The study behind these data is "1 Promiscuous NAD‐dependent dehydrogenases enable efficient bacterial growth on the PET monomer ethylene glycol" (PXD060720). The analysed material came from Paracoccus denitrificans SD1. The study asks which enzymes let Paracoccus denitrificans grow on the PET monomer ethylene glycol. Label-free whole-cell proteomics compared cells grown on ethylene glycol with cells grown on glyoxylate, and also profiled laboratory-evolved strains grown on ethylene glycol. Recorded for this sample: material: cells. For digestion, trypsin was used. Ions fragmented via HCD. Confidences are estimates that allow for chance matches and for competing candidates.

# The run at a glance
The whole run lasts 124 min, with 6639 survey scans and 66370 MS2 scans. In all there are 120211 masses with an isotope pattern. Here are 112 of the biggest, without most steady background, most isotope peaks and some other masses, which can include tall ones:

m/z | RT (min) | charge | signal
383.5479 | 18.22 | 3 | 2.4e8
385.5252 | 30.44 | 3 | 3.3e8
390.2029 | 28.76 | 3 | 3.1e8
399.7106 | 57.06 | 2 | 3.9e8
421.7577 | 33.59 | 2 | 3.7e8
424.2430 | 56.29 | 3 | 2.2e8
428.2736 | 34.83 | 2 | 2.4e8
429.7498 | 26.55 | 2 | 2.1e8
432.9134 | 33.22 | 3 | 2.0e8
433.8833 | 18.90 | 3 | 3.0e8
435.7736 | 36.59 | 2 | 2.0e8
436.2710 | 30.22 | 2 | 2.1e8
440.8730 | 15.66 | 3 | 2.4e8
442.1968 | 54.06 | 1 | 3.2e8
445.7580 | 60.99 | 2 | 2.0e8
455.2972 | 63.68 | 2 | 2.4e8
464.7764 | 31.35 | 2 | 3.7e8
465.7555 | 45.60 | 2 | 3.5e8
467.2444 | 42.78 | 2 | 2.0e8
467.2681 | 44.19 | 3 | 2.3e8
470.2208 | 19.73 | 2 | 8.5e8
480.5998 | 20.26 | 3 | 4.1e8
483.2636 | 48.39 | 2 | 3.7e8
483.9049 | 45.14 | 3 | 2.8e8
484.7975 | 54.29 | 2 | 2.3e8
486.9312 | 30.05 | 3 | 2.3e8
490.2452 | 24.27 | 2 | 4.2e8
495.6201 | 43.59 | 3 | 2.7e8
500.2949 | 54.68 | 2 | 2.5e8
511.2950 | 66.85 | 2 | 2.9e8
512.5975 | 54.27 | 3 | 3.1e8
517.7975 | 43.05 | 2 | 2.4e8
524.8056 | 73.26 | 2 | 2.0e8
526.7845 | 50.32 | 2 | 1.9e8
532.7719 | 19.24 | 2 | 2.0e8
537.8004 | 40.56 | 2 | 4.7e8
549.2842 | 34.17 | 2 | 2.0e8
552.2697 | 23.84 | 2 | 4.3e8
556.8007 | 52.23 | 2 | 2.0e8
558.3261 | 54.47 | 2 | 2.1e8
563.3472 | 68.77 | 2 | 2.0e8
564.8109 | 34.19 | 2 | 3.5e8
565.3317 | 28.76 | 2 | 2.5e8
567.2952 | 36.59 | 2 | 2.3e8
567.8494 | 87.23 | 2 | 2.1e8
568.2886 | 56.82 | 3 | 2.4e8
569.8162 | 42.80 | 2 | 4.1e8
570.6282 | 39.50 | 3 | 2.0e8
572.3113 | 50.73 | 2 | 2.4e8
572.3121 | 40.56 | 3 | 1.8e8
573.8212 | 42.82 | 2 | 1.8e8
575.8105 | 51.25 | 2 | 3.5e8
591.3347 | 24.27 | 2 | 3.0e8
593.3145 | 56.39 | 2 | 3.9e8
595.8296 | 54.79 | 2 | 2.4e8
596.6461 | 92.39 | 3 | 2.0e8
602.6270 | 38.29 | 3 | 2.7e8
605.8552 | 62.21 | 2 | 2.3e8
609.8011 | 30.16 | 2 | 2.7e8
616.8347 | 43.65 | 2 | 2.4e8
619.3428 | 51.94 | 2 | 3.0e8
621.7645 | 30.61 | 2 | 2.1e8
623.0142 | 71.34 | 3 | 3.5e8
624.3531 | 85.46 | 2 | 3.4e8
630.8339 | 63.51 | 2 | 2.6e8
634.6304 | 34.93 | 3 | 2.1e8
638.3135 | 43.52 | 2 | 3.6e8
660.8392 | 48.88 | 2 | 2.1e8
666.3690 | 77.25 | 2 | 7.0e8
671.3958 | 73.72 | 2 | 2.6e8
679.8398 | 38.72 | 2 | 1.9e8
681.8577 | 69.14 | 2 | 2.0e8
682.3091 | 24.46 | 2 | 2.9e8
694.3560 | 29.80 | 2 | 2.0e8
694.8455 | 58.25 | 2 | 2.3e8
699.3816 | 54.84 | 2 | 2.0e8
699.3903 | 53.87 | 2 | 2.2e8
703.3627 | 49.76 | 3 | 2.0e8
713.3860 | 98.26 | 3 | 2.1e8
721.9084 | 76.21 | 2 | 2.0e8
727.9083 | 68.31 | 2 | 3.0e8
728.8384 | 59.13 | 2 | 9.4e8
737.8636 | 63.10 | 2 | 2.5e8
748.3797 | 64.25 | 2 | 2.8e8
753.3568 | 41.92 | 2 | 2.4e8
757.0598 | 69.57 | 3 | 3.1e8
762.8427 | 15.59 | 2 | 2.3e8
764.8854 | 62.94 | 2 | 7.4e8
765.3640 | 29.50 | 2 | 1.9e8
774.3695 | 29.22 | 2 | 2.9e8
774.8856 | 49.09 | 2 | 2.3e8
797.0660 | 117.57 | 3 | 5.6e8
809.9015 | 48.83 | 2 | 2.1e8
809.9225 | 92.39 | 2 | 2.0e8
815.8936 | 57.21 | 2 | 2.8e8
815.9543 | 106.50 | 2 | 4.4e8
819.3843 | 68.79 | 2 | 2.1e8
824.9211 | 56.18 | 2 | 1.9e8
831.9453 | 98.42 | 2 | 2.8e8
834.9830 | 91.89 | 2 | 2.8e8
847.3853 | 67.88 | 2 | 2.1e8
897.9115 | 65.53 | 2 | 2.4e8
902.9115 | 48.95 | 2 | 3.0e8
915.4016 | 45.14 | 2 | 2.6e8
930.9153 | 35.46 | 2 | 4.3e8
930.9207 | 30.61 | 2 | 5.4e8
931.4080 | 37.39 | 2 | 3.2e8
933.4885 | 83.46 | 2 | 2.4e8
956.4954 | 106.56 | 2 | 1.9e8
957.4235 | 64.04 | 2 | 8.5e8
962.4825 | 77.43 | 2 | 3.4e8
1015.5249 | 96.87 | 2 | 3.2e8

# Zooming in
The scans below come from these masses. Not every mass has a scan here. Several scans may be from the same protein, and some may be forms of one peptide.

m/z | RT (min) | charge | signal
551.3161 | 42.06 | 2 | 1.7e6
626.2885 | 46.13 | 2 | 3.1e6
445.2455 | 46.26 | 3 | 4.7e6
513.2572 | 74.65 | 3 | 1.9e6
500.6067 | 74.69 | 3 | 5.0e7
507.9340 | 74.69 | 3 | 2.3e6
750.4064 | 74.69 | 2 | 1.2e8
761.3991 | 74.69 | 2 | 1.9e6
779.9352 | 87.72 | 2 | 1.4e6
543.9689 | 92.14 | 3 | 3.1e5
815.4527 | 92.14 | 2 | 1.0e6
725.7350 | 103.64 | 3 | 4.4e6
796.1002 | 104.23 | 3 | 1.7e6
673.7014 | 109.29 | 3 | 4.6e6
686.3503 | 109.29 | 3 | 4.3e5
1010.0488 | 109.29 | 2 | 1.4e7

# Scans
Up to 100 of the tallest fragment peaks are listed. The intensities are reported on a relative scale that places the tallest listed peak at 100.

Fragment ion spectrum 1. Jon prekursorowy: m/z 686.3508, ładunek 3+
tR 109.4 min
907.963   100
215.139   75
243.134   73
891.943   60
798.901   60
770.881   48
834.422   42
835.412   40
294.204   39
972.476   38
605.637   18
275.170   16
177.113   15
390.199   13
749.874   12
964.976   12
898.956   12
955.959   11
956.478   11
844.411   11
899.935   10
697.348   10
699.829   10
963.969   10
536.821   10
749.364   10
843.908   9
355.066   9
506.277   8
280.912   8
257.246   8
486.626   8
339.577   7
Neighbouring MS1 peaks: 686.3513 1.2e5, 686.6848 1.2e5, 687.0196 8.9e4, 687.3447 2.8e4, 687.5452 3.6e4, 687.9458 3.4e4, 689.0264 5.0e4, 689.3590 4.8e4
Peptide call: unknown

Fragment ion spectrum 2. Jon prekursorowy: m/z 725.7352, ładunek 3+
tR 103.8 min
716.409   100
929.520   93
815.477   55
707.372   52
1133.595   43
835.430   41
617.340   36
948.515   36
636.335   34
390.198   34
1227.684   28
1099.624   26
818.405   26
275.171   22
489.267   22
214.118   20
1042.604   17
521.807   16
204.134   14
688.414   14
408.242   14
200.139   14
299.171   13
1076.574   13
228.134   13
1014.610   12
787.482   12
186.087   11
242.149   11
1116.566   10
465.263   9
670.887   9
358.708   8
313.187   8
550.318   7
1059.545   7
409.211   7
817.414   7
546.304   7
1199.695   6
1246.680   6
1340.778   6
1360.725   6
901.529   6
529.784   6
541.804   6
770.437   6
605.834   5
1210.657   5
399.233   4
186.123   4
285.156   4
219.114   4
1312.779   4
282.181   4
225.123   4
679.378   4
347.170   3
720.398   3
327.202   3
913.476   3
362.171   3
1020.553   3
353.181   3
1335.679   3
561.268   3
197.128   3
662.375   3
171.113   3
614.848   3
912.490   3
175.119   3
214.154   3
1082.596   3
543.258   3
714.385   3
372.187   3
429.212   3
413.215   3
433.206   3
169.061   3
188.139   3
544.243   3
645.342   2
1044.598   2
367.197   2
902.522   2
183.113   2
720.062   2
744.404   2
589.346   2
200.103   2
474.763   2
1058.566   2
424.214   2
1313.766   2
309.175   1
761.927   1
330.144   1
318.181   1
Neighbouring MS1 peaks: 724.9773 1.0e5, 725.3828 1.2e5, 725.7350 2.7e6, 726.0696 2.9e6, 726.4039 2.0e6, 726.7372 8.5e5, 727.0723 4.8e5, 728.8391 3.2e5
Peptide call: RLEFAVVNLGQLQAFVDAGK 99%
Ion assignments: 171.11 is internal AV, 186.09 is internal GQ, 186.12 is y2-H2O, 200.10 is internal QA, 200.14 is internal NL-CO, 204.13 is y2, 214.12 is internal VN, 214.15 is internal QL-CO, 219.11 is internal FA, 228.13 is internal NL, 242.15 is internal QL, 275.17 is y3, 285.16 is internal NLG, 299.17 is internal LGQ, 309.18 is b5++, 313.19 is internal VVN, 318.18 is internal FAV, 327.20 is internal VNL, 347.17 is internal QAF, 358.71 is b6++, 362.17 is internal FVD, 372.19 is y4-H2O, 390.20 is y4, 399.23 is b3, 408.24 is b7++, 409.21 is y8-H2O++, 413.22 is internal NLGQ, 433.21 is internal AFVD, 465.26 is b8++, 474.76 is y9++, 489.27 is y5, 521.81 is b9++, 529.78 is y10-H2O++, 541.80 is b10-NH3++, 546.30 is b4, 550.32 is b10++, 589.35 is a5, 605.83 is b11-NH3++, 617.34 is b5, 636.34 is y6, 662.38 is b12-NH3++, 670.89 is b12++, 688.41 is a6, 707.37 is y7, 716.41 is b6, 720.06 is parent-NH3+++, 720.40 is parent-NH3+++ isotope, 761.93 is b14-NH3++, 770.44 is b14++, 787.48 is a7, 815.48 is b7, 817.41 is y8-H2O, 818.41 is y8-NH3, 835.43 is y8, 901.53 is a8, 912.49 is b8-NH3, 929.52 is b8, 948.52 is y9, 1014.61 is a9, 1042.60 is b9, 1058.57 is y10-H2O, 1059.55 is y10-NH3, 1076.57 is y10, 1082.60 is b10-NH3, 1099.62 is b10, 1116.57 is y11-NH3, 1133.60 is y11, 1199.70 is a11, 1210.66 is b11-NH3, 1227.68 is b11, 1246.68 is y12, 1312.78 is a12, 1340.78 is b12, 1360.73 is y13

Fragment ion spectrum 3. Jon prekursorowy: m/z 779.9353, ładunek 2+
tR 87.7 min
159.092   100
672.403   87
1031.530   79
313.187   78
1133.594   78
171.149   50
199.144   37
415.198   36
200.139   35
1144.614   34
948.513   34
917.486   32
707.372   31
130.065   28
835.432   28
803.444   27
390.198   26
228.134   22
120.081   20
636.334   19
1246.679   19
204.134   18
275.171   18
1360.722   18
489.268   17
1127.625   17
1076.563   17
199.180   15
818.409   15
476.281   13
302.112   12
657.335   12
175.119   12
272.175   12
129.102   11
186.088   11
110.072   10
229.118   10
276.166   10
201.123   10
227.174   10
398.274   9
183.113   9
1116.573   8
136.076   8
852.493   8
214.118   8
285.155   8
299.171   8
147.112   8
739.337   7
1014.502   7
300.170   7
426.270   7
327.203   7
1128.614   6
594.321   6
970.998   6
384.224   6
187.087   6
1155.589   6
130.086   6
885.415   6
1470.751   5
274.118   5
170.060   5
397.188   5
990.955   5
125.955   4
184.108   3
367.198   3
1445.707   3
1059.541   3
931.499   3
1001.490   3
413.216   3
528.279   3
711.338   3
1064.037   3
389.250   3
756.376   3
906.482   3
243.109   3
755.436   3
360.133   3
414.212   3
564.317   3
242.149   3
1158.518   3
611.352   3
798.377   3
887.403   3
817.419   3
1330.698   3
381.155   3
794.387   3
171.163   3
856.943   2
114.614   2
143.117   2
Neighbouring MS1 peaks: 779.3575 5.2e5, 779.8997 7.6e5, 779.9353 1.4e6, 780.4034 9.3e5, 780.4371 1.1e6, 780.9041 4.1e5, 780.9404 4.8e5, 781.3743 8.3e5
Compared with scan 2, this peptide measures about 616.33 Da lighter. Recurring here: that scan's y6, y7, y8, y9, y10, y11, y12 and y13. Shifted by that mass: scan 2's b7 to 199.14 (b2 here), b8 to 313.19 (b3 here), b9 to 426.27 (b4 here), b11 to 611.35 (b6 here).
Peptide call: VVNLGQLQAFVDAGK 99%
Ion assignments: 120.08 is Imm-F, 129.10 is y1-H2O, 130.09 is y1-NH3, 147.11 is y1, 171.15 is a2, 199.14 is b2, 204.13 is y2, 275.17 is y3, 285.16 is internal NLG, 299.17 is internal LGQ, 313.19 is b3, 327.20 is internal VNL, 384.22 is internal VNLG, 390.20 is y4, 398.27 is a4, 413.22 is internal NLGQ, 426.27 is b4, 489.27 is y5, 594.32 is b6-NH3, 611.35 is b6, 636.33 is y6, 707.37 is y7, 817.42 is y8-H2O, 818.41 is y8-NH3, 835.43 is y8, 852.49 is b8, 948.51 is y9, 1059.54 is y10-NH3, 1076.56 is y10, 1116.57 is y11-NH3, 1133.59 is y11, 1246.68 is y12, 1360.72 is y13

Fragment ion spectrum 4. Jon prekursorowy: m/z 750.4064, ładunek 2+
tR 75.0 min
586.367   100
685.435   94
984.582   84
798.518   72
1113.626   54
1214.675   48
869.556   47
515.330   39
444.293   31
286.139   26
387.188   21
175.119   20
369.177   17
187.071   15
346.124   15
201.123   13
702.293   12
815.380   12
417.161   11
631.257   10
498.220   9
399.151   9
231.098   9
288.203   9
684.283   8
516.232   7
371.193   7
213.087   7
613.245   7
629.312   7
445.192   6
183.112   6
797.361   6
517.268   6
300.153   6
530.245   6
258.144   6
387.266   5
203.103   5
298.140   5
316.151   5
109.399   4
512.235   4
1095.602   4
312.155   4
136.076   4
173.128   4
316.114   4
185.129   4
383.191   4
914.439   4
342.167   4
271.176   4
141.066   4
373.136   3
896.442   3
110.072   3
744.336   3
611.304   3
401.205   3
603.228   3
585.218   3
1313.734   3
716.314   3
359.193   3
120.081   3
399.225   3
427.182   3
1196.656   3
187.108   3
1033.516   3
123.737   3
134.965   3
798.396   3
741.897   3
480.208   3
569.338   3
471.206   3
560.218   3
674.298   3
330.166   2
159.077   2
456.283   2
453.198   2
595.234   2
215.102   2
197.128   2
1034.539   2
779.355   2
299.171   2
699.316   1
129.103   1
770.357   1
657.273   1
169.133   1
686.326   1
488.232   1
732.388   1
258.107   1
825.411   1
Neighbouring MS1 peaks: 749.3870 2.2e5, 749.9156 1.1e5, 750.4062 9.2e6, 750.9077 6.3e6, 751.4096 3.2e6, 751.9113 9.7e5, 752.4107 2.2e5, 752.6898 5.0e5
Peptide call: ADVTEDALVAAGVIR 99%
Ion assignments: 159.08 is a2, 173.13 is internal VT-CO, 175.12 is y1, 183.11 is internal VT-H2O, 185.13 is internal AL, 187.07 is b2, 187.11 is internal DV-CO, 201.12 is internal VT, 203.10 is internal TE-CO, 213.09 is internal TE-H2O, 215.10 is internal DV, 231.10 is internal TE, 258.14 is a3, 271.18 is y2-NH3, 286.14 is b3, 288.20 is y2, 298.14 is internal DVT-H2O, 299.17 is internal VAAG, 300.15 is internal DAL, 312.16 is internal VTE-H2O, 316.11 is internal EDA, 316.15 is internal DVT, 330.17 is internal VTE, 346.12 is internal TED, 359.19 is a4, 369.18 is b4-H2O, 387.19 is b4, 399.23 is internal DALV, 417.16 is internal TEDA, 444.29 is y4, 445.19 is internal DVTE, 488.23 is a5, 498.22 is b5-H2O, 515.33 is y5, 516.23 is b5, 569.34 is y6-NH3, 586.37 is y6, 613.25 is b6-H2O, 631.26 is b6, 674.30 is a7, 684.28 is b7-H2O, 685.44 is y7, 702.29 is b7, 741.90 is parent-NH3++, 797.36 is b8-H2O, 798.52 is y8, 815.38 is b8, 869.56 is y9, 896.44 is b9-H2O, 914.44 is b9, 984.58 is y10, 1113.63 is y11, 1196.66 is y12-H2O, 1214.68 is y12, 1313.73 is y13

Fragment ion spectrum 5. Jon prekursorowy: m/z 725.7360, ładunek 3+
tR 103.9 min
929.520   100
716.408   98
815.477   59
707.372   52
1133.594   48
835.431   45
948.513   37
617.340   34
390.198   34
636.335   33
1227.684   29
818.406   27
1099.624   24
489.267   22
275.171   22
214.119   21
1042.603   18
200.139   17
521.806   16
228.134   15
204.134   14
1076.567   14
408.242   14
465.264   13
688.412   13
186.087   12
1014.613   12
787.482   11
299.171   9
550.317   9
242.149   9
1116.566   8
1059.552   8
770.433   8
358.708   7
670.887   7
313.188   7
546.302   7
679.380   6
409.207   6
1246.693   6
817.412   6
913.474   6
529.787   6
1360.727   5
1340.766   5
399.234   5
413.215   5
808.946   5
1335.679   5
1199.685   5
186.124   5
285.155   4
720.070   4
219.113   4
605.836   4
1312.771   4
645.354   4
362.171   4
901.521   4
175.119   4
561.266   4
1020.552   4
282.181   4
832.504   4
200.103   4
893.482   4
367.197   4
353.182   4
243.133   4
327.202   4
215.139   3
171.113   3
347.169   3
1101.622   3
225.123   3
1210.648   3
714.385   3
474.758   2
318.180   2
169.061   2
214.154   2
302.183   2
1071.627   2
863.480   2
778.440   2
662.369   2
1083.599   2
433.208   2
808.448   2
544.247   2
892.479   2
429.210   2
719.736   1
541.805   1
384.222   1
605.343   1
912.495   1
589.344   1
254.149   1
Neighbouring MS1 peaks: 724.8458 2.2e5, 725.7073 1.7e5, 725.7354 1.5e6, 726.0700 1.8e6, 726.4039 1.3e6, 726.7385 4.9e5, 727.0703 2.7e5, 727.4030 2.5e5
Same precursor as scan 2 and at about the same time. The peaks in common include scan 2's y6, y7, y8, y9, y9++, y10, y11 and y13.
Peptide call: RLEFAVVNLGQLQAFVDAGK 99%
Ion assignments: 171.11 is internal AV, 186.09 is internal GQ, 186.12 is y2-H2O, 200.10 is internal QA, 200.14 is internal NL-CO, 204.13 is y2, 214.12 is internal VN, 214.15 is internal QL-CO, 215.14 is internal LE-CO, 219.11 is internal FA, 225.12 is internal LE-H2O, 228.13 is internal NL, 242.15 is internal QL, 243.13 is internal LE, 275.17 is y3, 285.16 is internal NLG, 299.17 is internal LGQ, 313.19 is internal VVN, 318.18 is internal FAV, 327.20 is internal VNL, 347.17 is internal QAF, 358.71 is b6++, 362.17 is internal FVD, 384.22 is internal AVVN, 390.20 is y4, 399.23 is b3, 408.24 is b7++, 413.22 is internal NLGQ, 433.21 is internal AFVD, 465.26 is b8++, 474.76 is y9++, 489.27 is y5, 521.81 is b9++, 529.79 is y10-H2O++, 541.81 is b10-NH3++, 546.30 is b4, 550.32 is b10++, 589.34 is a5, 605.34 is b11-H2O++, 605.84 is b11-NH3++, 617.34 is b5, 636.34 is y6, 662.37 is b12-NH3++, 670.89 is b12++, 688.41 is a6, 707.37 is y7, 716.41 is b6, 719.74 is parent-H2O+++, 770.43 is b14++, 787.48 is a7, 815.48 is b7, 817.41 is y8-H2O, 818.41 is y8-NH3, 835.43 is y8, 901.52 is a8, 912.50 is b8-NH3, 929.52 is b8, 948.51 is y9, 1014.61 is a9, 1042.60 is b9, 1059.55 is y10-NH3, 1071.63 is a10, 1076.57 is y10, 1099.62 is b10, 1116.57 is y11-NH3, 1133.59 is y11, 1199.69 is a11, 1210.65 is b11-NH3, 1227.68 is b11, 1312.77 is a12, 1340.77 is b12, 1360.73 is y13

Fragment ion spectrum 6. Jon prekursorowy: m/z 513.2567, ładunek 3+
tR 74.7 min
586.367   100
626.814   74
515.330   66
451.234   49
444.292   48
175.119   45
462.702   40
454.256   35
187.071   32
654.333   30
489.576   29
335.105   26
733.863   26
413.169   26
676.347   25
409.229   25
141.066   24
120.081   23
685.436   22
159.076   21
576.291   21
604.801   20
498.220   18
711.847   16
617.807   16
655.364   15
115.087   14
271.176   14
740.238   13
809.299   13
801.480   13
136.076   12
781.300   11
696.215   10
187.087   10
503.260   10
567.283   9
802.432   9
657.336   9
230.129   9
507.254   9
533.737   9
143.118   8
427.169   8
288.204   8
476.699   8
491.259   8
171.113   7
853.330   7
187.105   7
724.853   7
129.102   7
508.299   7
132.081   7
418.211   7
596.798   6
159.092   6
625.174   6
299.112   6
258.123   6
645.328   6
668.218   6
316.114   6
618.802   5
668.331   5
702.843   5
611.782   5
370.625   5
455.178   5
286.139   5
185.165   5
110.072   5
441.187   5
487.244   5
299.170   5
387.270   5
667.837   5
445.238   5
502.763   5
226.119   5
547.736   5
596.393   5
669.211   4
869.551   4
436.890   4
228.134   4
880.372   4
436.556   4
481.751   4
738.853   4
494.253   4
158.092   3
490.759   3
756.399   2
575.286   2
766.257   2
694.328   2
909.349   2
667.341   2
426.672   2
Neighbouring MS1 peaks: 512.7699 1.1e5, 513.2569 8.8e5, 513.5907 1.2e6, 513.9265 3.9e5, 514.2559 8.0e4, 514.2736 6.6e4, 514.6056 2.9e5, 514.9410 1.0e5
Against scan 4, this peptide measures about 37.95 Da heavier. The peaks in common include scan 4's b3, y1, y2, y4, y5, y6, y7 and y9. Moved by the same mass: that scan's b6 to 669.21, b7 to 740.24, b8 to 853.33.
Peptide call: ADVTEDALVAAGVIR and a calcium ion in place of two protons (+37.947 Da), position not fixed by the fragments 90%
Ion assignments: 143.12 is internal VA-CO, 158.09 is y1-NH3, 159.08 is a2, 171.11 is internal VA, 175.12 is y1, 187.07 is b2, 228.13 is internal AGV, 271.18 is y2-NH3, 286.14 is b3, 288.20 is y2, 299.17 is internal VAAG, 387.27 is y3, 418.21 is y12+++, 444.29 is y4, 451.23 is y13+++, 489.58 is y14+++, 507.25 is parent-H2O+++, 515.33 is y5, 567.28 is y11-H2O++, 576.29 is y11++, 586.37 is y6, 617.81 is y12-H2O++, 626.81 is y12++, 667.34 is y13-H2O++, 667.84 is y13-NH3++, 669.21 is b6, 676.35 is y13++, 685.44 is y7, 724.85 is y14-H2O++, 733.86 is y14++, 740.24 is b7, 853.33 is b8, 869.55 is y9

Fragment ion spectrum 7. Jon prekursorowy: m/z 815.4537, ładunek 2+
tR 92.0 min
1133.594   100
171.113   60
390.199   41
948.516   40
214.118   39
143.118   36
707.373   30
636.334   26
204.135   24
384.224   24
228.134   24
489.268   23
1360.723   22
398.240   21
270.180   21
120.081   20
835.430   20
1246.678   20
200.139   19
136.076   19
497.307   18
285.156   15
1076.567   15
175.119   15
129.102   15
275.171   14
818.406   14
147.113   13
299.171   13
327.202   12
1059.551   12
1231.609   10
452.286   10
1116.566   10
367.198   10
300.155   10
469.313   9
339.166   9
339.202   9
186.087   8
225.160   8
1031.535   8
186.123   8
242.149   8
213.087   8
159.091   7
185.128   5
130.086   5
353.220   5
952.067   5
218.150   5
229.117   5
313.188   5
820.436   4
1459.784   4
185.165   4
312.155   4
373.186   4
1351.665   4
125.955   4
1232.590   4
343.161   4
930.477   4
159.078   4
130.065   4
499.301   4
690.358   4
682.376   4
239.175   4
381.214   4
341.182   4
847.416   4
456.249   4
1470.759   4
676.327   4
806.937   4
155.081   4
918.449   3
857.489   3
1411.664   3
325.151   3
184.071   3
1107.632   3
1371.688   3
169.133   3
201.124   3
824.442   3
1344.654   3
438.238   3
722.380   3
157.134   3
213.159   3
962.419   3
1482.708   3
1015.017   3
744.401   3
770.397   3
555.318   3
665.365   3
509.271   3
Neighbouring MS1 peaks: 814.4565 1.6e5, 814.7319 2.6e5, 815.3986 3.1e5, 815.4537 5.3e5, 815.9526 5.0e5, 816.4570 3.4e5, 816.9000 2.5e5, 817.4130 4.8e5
Against scan 3, this peptide measures about 71.04 Da heavier. The peaks in common include scan 3's y6, y7, y8, y9, y10, y11, y12 and y13. Shifted by that mass: scan 3's b2 to 270.18 (b3 here), b3 to 384.22 (b4 here), b4 to 497.31 (b5 here).
Peptide call: AVVNLGQLQAFVDAGK 99%
Ion assignments: 120.08 is Imm-F, 129.10 is y1-H2O, 130.09 is y1-NH3, 143.12 is a2, 147.11 is y1, 171.11 is b2, 186.09 is internal GQ, 186.12 is y2-H2O, 200.14 is internal NL-CO, 204.14 is y2, 214.12 is internal VN, 228.13 is internal NL, 242.15 is internal QL, 270.18 is b3, 275.17 is y3, 285.16 is internal NLG, 299.17 is internal LGQ, 313.19 is internal VVN, 327.20 is internal VNL, 343.16 is internal VDAG, 367.20 is b4-NH3, 384.22 is b4, 390.20 is y4, 469.31 is a5, 489.27 is y5, 497.31 is b5, 636.33 is y6, 665.37 is b7-NH3, 707.37 is y7, 806.94 is parent-NH3++, 818.41 is y8-NH3, 835.43 is y8, 948.52 is y9, 1059.55 is y10-NH3, 1076.57 is y10, 1116.57 is y11-NH3, 1133.59 is y11, 1246.68 is y12, 1360.72 is y13, 1459.78 is y14

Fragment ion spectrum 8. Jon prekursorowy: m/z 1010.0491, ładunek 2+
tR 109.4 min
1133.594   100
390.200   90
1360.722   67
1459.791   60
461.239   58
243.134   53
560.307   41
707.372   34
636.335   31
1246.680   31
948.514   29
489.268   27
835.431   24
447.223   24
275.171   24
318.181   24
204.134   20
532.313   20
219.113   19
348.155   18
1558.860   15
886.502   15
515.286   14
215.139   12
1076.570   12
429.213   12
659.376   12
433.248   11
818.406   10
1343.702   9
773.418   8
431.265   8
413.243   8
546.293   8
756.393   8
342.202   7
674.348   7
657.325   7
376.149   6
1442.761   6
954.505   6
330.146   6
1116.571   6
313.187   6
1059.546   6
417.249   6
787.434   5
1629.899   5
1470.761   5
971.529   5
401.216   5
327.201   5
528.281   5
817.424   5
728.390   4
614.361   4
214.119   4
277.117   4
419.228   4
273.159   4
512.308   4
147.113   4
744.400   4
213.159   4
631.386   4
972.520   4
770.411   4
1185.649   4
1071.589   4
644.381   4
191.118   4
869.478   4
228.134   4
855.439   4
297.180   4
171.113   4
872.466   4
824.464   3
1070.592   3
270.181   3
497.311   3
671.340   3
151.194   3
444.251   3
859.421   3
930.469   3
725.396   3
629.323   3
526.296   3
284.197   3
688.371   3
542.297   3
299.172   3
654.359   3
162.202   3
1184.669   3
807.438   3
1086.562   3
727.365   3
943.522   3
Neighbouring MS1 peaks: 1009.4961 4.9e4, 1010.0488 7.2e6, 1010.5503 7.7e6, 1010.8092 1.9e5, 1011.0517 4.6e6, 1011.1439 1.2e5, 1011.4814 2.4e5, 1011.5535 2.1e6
Compared with scan 2, the neutral mass is about 156.10 Da lighter. Shared peaks include that scan's y6, y7, y8, y9, y10, y11, y12 and y13. Shifted by that mass: that scan's b3 to 243.13 (b2 here), b4 to 390.20 (b3 here), b5 to 461.24 (b4 here), b6 to 560.31 (b5 here), b7 to 659.38 (b6 here).
Peptide call: LEFAVVNLGQLQAFVDAGK 99%
Ion assignments: 147.11 is y1, 171.11 is internal AV, 191.12 is internal FA-CO, 204.13 is y2, 214.12 is internal VN, 215.14 is a2, 219.11 is internal FA, 228.13 is internal NL, 243.13 is b2, 270.18 is internal AVV, 275.17 is y3, 277.12 is internal EF, 299.17 is internal LGQ, 313.19 is internal VVN, 318.18 is internal FAV, 327.20 is internal VNL, 330.15 is internal EFA-H2O, 348.16 is internal EFA, 390.20 is b3, 417.25 is internal FAVV, 433.25 is a4, 447.22 is internal EFAV, 461.24 is b4, 489.27 is y5, 532.31 is a5, 542.30 is b5-H2O, 560.31 is b5, 636.34 is y6, 659.38 is b6, 707.37 is y7, 756.39 is b7-NH3, 773.42 is b7, 817.42 is y8-H2O, 818.41 is y8-NH3, 835.43 is y8, 869.48 is b8-NH3, 886.50 is b8, 943.52 is b9, 948.51 is y9, 1059.55 is y10-NH3, 1071.59 is b10, 1076.57 is y10, 1116.57 is y11-NH3, 1133.59 is y11, 1184.67 is b11, 1246.68 is y12, 1343.70 is y13-NH3, 1360.72 is y13, 1442.76 is y14-NH3, 1459.79 is y14, 1558.86 is y15, 1629.90 is b15

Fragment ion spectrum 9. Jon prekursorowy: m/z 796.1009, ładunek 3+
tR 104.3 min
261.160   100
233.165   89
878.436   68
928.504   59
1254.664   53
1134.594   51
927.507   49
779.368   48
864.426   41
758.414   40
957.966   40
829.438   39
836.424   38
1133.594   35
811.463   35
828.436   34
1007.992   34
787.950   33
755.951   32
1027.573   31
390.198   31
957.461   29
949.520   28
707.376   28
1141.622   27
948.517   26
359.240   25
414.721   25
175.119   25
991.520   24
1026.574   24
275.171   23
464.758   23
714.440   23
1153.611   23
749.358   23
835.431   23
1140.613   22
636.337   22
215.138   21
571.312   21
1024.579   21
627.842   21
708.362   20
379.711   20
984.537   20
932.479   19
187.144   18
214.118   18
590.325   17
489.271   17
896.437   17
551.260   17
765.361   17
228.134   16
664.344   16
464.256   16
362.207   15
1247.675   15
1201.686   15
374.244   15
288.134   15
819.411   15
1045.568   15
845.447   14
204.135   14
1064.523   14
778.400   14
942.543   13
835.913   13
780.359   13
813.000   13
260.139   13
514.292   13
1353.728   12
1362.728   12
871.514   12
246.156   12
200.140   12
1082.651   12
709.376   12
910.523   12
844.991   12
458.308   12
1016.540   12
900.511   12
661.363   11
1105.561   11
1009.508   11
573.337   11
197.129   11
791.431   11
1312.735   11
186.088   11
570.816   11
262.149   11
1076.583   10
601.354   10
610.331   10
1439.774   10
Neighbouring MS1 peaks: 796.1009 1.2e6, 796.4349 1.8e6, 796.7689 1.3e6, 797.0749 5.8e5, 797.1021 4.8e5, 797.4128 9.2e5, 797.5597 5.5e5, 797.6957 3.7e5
Against scan 5, this peptide measures about 211.09 Da heavier. The peaks in common include scan 5's y4, y5, y6, y7, y8, y9, y10 and y11. Moved by the same mass, divided by the ion's charge: that scan's b3 to 610.33 (b5 here), b5 to 828.44 (b7 here), b6 to 927.51 (b8 here), b6++ to 464.26 (b8++ here), b7 to 1026.57 (b9 here).
Peptide call: PNRLEFAVVNLGQLQAFVDAGK 99%
Ion assignments: 204.14 is y2, 275.17 is y3, 390.20 is y4, 414.72 is b7++, 464.26 is b8++, 489.27 is y5, 570.82 is b10++, 610.33 is b5, 636.34 is y6, 707.38 is y7, 828.44 is b7, 835.43 is y8, 927.51 is b8, 948.52 is y9, 949.52 is b17++, 1026.57 is b9, 1076.58 is y10, 1133.59 is y11, 1140.61 is b10, 1141.62 is b10 isotope

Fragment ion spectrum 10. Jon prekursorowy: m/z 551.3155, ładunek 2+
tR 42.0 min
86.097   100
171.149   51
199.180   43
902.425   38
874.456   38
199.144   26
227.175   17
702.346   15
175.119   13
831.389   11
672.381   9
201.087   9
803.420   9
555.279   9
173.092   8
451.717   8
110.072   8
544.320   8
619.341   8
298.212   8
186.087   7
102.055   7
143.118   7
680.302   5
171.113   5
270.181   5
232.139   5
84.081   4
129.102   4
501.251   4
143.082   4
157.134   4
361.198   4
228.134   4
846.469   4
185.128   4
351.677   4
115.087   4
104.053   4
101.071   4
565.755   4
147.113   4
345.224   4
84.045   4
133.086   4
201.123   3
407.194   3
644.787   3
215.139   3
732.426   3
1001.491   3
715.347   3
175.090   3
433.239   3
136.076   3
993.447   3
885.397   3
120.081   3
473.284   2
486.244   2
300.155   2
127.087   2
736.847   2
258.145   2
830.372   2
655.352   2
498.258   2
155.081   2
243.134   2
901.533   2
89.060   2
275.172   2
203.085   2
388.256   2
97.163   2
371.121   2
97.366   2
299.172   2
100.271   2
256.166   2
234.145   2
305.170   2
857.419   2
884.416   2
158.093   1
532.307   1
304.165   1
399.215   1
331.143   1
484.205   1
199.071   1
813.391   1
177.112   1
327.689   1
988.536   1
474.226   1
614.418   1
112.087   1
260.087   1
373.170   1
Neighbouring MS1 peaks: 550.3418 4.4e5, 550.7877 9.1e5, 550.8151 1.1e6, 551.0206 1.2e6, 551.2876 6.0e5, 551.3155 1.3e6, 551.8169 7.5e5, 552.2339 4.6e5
Peptide call: AALNLSVAGASK 90%
Ion assignments: 84.08 is Imm-K-NH3, 86.10 is Imm-L/I, 115.09 is a2, 129.10 is y1-H2O, 143.08 is b2, 147.11 is y1, 228.13 is internal VAG, 234.15 is y2, 256.17 is b3, 258.15 is y6-NH3++, 299.17 is internal ALN, 433.24 is y5, 532.31 is y6, 619.34 is y7, 732.43 is y8, 846.47 is y9
Probably co-isolated: LIAMQAQGLR, 2+, precursor 550.82. Ions: 175.12 is y1, 227.18 is b2, 298.21 is b3, 345.22 is y3, 473.28 is y4, 544.32 is y5, 672.38 is y6, 803.42 is y7, 874.46 is y8

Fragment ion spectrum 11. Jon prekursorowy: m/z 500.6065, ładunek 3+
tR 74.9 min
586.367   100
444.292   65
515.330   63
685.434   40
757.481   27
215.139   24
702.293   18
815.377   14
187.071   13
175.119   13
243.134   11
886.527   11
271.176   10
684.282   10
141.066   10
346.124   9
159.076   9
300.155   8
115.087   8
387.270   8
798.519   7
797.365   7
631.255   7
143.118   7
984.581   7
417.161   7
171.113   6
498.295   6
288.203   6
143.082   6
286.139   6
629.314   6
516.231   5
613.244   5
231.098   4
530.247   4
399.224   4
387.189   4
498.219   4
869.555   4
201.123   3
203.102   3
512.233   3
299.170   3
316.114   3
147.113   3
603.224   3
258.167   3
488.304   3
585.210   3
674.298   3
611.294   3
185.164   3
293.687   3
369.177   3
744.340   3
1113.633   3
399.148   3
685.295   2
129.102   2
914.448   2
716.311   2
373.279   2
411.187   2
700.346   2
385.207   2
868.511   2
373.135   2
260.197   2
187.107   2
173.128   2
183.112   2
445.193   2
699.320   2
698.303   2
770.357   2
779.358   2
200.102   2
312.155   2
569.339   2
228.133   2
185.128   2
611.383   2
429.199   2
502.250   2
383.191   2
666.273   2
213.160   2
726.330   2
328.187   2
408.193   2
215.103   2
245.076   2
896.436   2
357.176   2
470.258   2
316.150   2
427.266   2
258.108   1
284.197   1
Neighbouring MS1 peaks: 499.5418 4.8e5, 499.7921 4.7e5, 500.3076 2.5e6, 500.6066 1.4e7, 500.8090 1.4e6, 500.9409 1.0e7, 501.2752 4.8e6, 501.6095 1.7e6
Same neutral mass as scan 4, at another charge and at about the same time. Shared peaks include scan 4's y4, y5, y6, y7, y8, y9, y10 and y11.
Peptide call: ADVTEDALVAAGVIR 99%
Ion assignments: 115.09 is internal AA-CO, 143.08 is internal AA, 143.12 is internal VA-CO, 159.08 is a2, 171.11 is internal VA, 173.13 is internal VT-CO, 175.12 is y1, 183.11 is internal VT-H2O, 185.13 is internal AL, 185.16 is internal LV-CO, 187.07 is b2, 187.11 is internal DV-CO, 200.10 is internal AAG, 201.12 is internal VT, 203.10 is internal TE-CO, 213.16 is internal LV, 215.10 is internal DV, 228.13 is internal AGV, 231.10 is internal TE, 245.08 is internal ED, 258.17 is y5++, 271.18 is y2-NH3, 284.20 is internal ALV, 286.14 is b3, 288.20 is y2, 293.69 is y6++, 299.17 is internal VAAG, 300.16 is internal DAL, 316.11 is internal EDA, 316.15 is internal DVT, 346.12 is internal TED, 369.18 is b4-H2O, 387.19 is b4, 387.27 is y3, 399.22 is internal DALV, 417.16 is internal TEDA, 427.27 is y4-NH3, 429.20 is internal EDAL, 444.29 is y4, 445.19 is internal DVTE, 498.22 is b5-H2O, 515.33 is y5, 516.23 is b5, 569.34 is y6-NH3, 586.37 is y6, 613.24 is b6-H2O, 631.26 is b6, 674.30 is a7, 684.28 is b7-H2O, 685.43 is y7, 702.29 is b7, 797.37 is b8-H2O, 798.52 is y8, 815.38 is b8, 869.56 is y9, 896.44 is b9-H2O, 914.45 is b9, 984.58 is y10, 1113.63 is y11

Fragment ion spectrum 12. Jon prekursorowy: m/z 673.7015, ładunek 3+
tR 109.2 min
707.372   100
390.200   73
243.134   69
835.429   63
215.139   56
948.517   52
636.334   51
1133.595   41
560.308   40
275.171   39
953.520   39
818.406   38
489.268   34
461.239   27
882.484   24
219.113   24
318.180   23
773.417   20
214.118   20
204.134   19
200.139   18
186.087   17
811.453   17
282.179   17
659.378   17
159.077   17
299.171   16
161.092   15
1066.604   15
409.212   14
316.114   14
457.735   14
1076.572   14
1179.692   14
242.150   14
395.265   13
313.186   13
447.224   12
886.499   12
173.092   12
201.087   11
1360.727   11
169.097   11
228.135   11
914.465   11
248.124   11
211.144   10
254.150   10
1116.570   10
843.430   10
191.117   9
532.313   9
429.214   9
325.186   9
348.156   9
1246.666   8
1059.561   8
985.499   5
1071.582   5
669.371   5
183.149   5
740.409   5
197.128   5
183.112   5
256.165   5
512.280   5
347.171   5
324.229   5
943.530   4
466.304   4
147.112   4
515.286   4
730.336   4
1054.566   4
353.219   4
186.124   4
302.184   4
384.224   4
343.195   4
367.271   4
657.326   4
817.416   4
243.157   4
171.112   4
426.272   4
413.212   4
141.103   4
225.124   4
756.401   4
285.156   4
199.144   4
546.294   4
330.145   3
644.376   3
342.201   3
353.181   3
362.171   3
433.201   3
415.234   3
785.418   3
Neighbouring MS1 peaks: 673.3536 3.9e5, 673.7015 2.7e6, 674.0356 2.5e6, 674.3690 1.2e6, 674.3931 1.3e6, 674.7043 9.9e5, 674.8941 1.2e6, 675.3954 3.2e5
The same neutral mass as scan 8, in a different charge state and at about the same time. Shared peaks include scan 8's y6, y7, y8, y9, y10, y11, y12 and y13.
Peptide call: LEFAVVNLGQLQAFVDAGK 99%
Ion assignments: 147.11 is y1, 171.11 is internal AV, 186.09 is internal GQ, 186.12 is y2-H2O, 191.12 is internal FA-CO, 199.14 is internal VV, 200.14 is internal NL-CO, 204.13 is y2, 214.12 is internal VN, 215.14 is a2, 219.11 is internal FA, 225.12 is b2-H2O, 228.14 is internal NL, 242.15 is internal QL, 243.13 is b2, 275.17 is y3, 285.16 is internal NLG, 299.17 is internal LGQ, 313.19 is internal VVN, 318.18 is internal FAV, 330.15 is internal EFA-H2O, 347.17 is internal QAF, 348.16 is internal EFA, 362.17 is internal FVD, 384.22 is internal AVVN, 390.20 is b3, 409.21 is y8-H2O++, 413.21 is internal NLGQ, 426.27 is internal VVNL, 447.22 is internal EFAV, 461.24 is b4, 489.27 is y5, 532.31 is a5, 560.31 is b5, 636.33 is y6, 659.38 is b6, 707.37 is y7, 756.40 is b7-NH3, 773.42 is b7, 817.42 is y8-H2O, 818.41 is y8-NH3, 835.43 is y8, 886.50 is b8, 943.53 is b9, 948.52 is y9, 1054.57 is b10-NH3, 1071.58 is b10, 1076.57 is y10, 1116.57 is y11-NH3, 1133.60 is y11, 1246.67 is y12, 1360.73 is y13
Probably co-isolated: APLLAAAAAYFLR, 2+, precursor 674.39. Ions: 169.10 is b2, 282.18 is b3, 395.27 is b4, 466.30 is b5, 669.37 is y5, 740.41 is y6, 882.48 is y8, 953.52 is y9, 1066.60 is y10, 1179.69 is y11

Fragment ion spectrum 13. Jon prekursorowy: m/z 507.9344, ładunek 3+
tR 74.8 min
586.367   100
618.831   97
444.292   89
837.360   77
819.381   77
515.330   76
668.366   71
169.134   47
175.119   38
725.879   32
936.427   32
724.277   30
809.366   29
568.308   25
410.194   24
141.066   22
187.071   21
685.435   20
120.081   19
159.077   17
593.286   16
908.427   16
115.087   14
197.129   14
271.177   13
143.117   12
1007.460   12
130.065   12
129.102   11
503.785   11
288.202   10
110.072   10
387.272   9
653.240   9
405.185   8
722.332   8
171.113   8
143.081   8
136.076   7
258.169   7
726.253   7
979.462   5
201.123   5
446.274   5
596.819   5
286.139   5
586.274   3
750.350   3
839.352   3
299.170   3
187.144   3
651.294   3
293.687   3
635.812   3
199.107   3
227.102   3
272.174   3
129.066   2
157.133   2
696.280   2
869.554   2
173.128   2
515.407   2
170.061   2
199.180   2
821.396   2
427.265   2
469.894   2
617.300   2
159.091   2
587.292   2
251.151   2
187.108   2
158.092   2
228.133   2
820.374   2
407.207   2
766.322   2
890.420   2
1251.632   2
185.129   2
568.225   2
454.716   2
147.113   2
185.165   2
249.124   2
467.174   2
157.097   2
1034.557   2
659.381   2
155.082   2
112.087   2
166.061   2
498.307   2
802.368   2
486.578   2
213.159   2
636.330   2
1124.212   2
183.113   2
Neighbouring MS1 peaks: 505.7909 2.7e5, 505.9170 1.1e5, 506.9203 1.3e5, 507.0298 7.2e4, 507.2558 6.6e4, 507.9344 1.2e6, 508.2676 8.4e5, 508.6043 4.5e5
Relative to scan 4, this peptide measures about 21.98 Da heavier. Shared peaks include scan 4's b3, y1, y2, y4, y5, y6, y7 and y9. Shifted by that mass: scan 4's b6 to 653.24, b7 to 724.28, b8 to 837.36, b9 to 936.43.
Peptide call: ADVTEDALVAAGVIR with a sodium ion in place of a proton (+21.982 Da); the site is not settled 90%
Ion assignments: 112.09 is Imm-R-NH3, 115.09 is internal AA-CO, 129.07 is internal AG, 129.10 is internal GV-CO, 143.08 is internal AA, 143.12 is internal VA-CO, 157.10 is internal GV, 157.13 is internal AL-CO, 158.09 is y1-NH3, 159.08 is a2, 171.11 is internal VA, 173.13 is internal VT-CO, 175.12 is y1, 183.11 is internal VT-H2O, 185.13 is internal AL, 185.17 is internal LV-CO, 187.07 is b2, 201.12 is internal VT, 213.16 is internal LV, 228.13 is internal AGV, 258.17 is y5++, 271.18 is y2-NH3, 286.14 is b3, 288.20 is y2, 293.69 is y6++, 299.17 is internal VAAG, 387.27 is y3, 427.27 is y4-NH3, 444.29 is y4, 467.17 is internal VTED[+21.9819], 498.31 is y5-NH3, 503.79 is y10++, 515.33 is y5, 568.31 is y11++, 586.37 is y6, 618.83 is y12++, 653.24 is b6, 668.37 is y13++, 685.44 is y7, 696.28 is a7, 724.28 is b7, 725.88 is y14++, 809.37 is a8, 837.36 is b8, 869.55 is y9, 908.43 is a9, 936.43 is b9, 1007.46 is b10

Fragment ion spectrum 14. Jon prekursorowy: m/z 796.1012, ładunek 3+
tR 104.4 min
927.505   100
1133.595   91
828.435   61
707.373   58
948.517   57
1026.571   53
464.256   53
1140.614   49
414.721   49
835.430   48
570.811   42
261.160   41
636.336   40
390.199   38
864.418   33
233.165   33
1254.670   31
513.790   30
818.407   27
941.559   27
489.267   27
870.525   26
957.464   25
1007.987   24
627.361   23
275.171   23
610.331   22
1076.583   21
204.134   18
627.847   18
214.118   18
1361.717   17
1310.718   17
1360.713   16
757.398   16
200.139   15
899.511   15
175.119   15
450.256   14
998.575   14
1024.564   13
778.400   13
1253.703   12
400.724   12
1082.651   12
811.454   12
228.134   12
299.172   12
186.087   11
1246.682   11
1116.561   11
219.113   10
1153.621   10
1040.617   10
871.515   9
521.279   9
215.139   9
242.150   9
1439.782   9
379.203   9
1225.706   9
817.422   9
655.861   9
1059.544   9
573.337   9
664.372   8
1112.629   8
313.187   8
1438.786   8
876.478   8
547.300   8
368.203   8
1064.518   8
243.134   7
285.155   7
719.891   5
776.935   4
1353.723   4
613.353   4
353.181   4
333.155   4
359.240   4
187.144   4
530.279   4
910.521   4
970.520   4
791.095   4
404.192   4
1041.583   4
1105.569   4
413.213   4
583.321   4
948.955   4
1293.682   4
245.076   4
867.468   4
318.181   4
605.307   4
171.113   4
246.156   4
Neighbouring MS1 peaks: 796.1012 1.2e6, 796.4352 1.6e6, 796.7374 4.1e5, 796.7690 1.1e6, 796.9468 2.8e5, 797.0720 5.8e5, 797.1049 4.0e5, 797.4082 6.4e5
Same precursor as scan 9 and at about the same time. Recurring here: that scan's y4, y5, y6, y7, y8, y9, y10 and y11.
Peptide call: PNRLEFAVVNLGQLQAFVDAGK 99%
Ion assignments: 171.11 is internal AV, 186.09 is internal GQ, 200.14 is internal NL-CO, 204.13 is y2, 214.12 is internal VN, 215.14 is internal LE-CO, 219.11 is internal FA, 228.13 is internal NL, 242.15 is internal QL, 243.13 is internal LE, 275.17 is y3, 285.16 is internal NLG, 299.17 is internal LGQ, 313.19 is internal VVN, 318.18 is internal FAV, 368.20 is b3, 379.20 is b6++, 390.20 is y4, 413.21 is internal NLGQ, 414.72 is b7++, 464.26 is b8++, 489.27 is y5, 513.79 is b9++, 530.28 is y10-NH3++, 570.81 is b10++, 610.33 is b5, 636.34 is y6, 655.86 is b12++, 707.37 is y7, 719.89 is b13++, 757.40 is b6, 817.42 is y8-H2O, 818.41 is y8-NH3, 828.44 is b7, 835.43 is y8, 867.47 is b16-NH3++, 899.51 is a8, 927.51 is b8, 948.52 is y9, 998.58 is a9, 1026.57 is b9, 1059.54 is y10-NH3, 1076.58 is y10, 1116.56 is y11-NH3, 1133.60 is y11, 1140.61 is b10, 1225.71 is a11, 1246.68 is y12, 1253.70 is b11, 1310.72 is b12, 1360.71 is y13, 1361.72 is y13 isotope, 1438.79 is b13, 1439.78 is b13 isotope

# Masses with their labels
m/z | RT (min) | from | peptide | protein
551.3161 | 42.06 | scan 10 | AALNLSVAGASK | rplO
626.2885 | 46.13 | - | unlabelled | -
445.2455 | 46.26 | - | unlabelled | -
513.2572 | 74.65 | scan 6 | ADVTEDALVAAGVIR with a calcium ion in place of two protons (+37.947 Da); the site is not settled | rplO
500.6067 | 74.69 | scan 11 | ADVTEDALVAAGVIR | rplO
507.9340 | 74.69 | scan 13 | ADVTEDALVAAGVIR and a sodium ion in place of a proton (+21.982 Da), position not fixed by the fragments | rplO
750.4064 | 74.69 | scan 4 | ADVTEDALVAAGVIR | rplO
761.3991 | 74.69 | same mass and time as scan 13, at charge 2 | ADVTEDALVAAGVIR plus a sodium ion in place of a proton (+21.982 Da), site not determined | rplO
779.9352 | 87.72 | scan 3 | VVNLGQLQAFVDAGK | rplO
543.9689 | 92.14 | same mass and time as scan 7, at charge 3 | AVVNLGQLQAFVDAGK | rplO
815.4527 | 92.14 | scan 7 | AVVNLGQLQAFVDAGK | rplO
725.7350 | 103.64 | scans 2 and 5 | RLEFAVVNLGQLQAFVDAGK | rplO
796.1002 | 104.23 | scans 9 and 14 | PNRLEFAVVNLGQLQAFVDAGK | rplO
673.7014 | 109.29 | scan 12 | LEFAVVNLGQLQAFVDAGK | rplO
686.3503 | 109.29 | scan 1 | unlabelled | -
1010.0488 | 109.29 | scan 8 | LEFAVVNLGQLQAFVDAGK | rplO

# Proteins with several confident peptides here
- Scans 2, 3, 4, 5, 6, 7, 8, 9, 10, 11, 12, 13 and 14: 7 peptides of Large ribosomal subunit protein uL15 (rplO, A1B047). These scans cover residues 68-89, 94-108 and 124-135 of its 161 residues.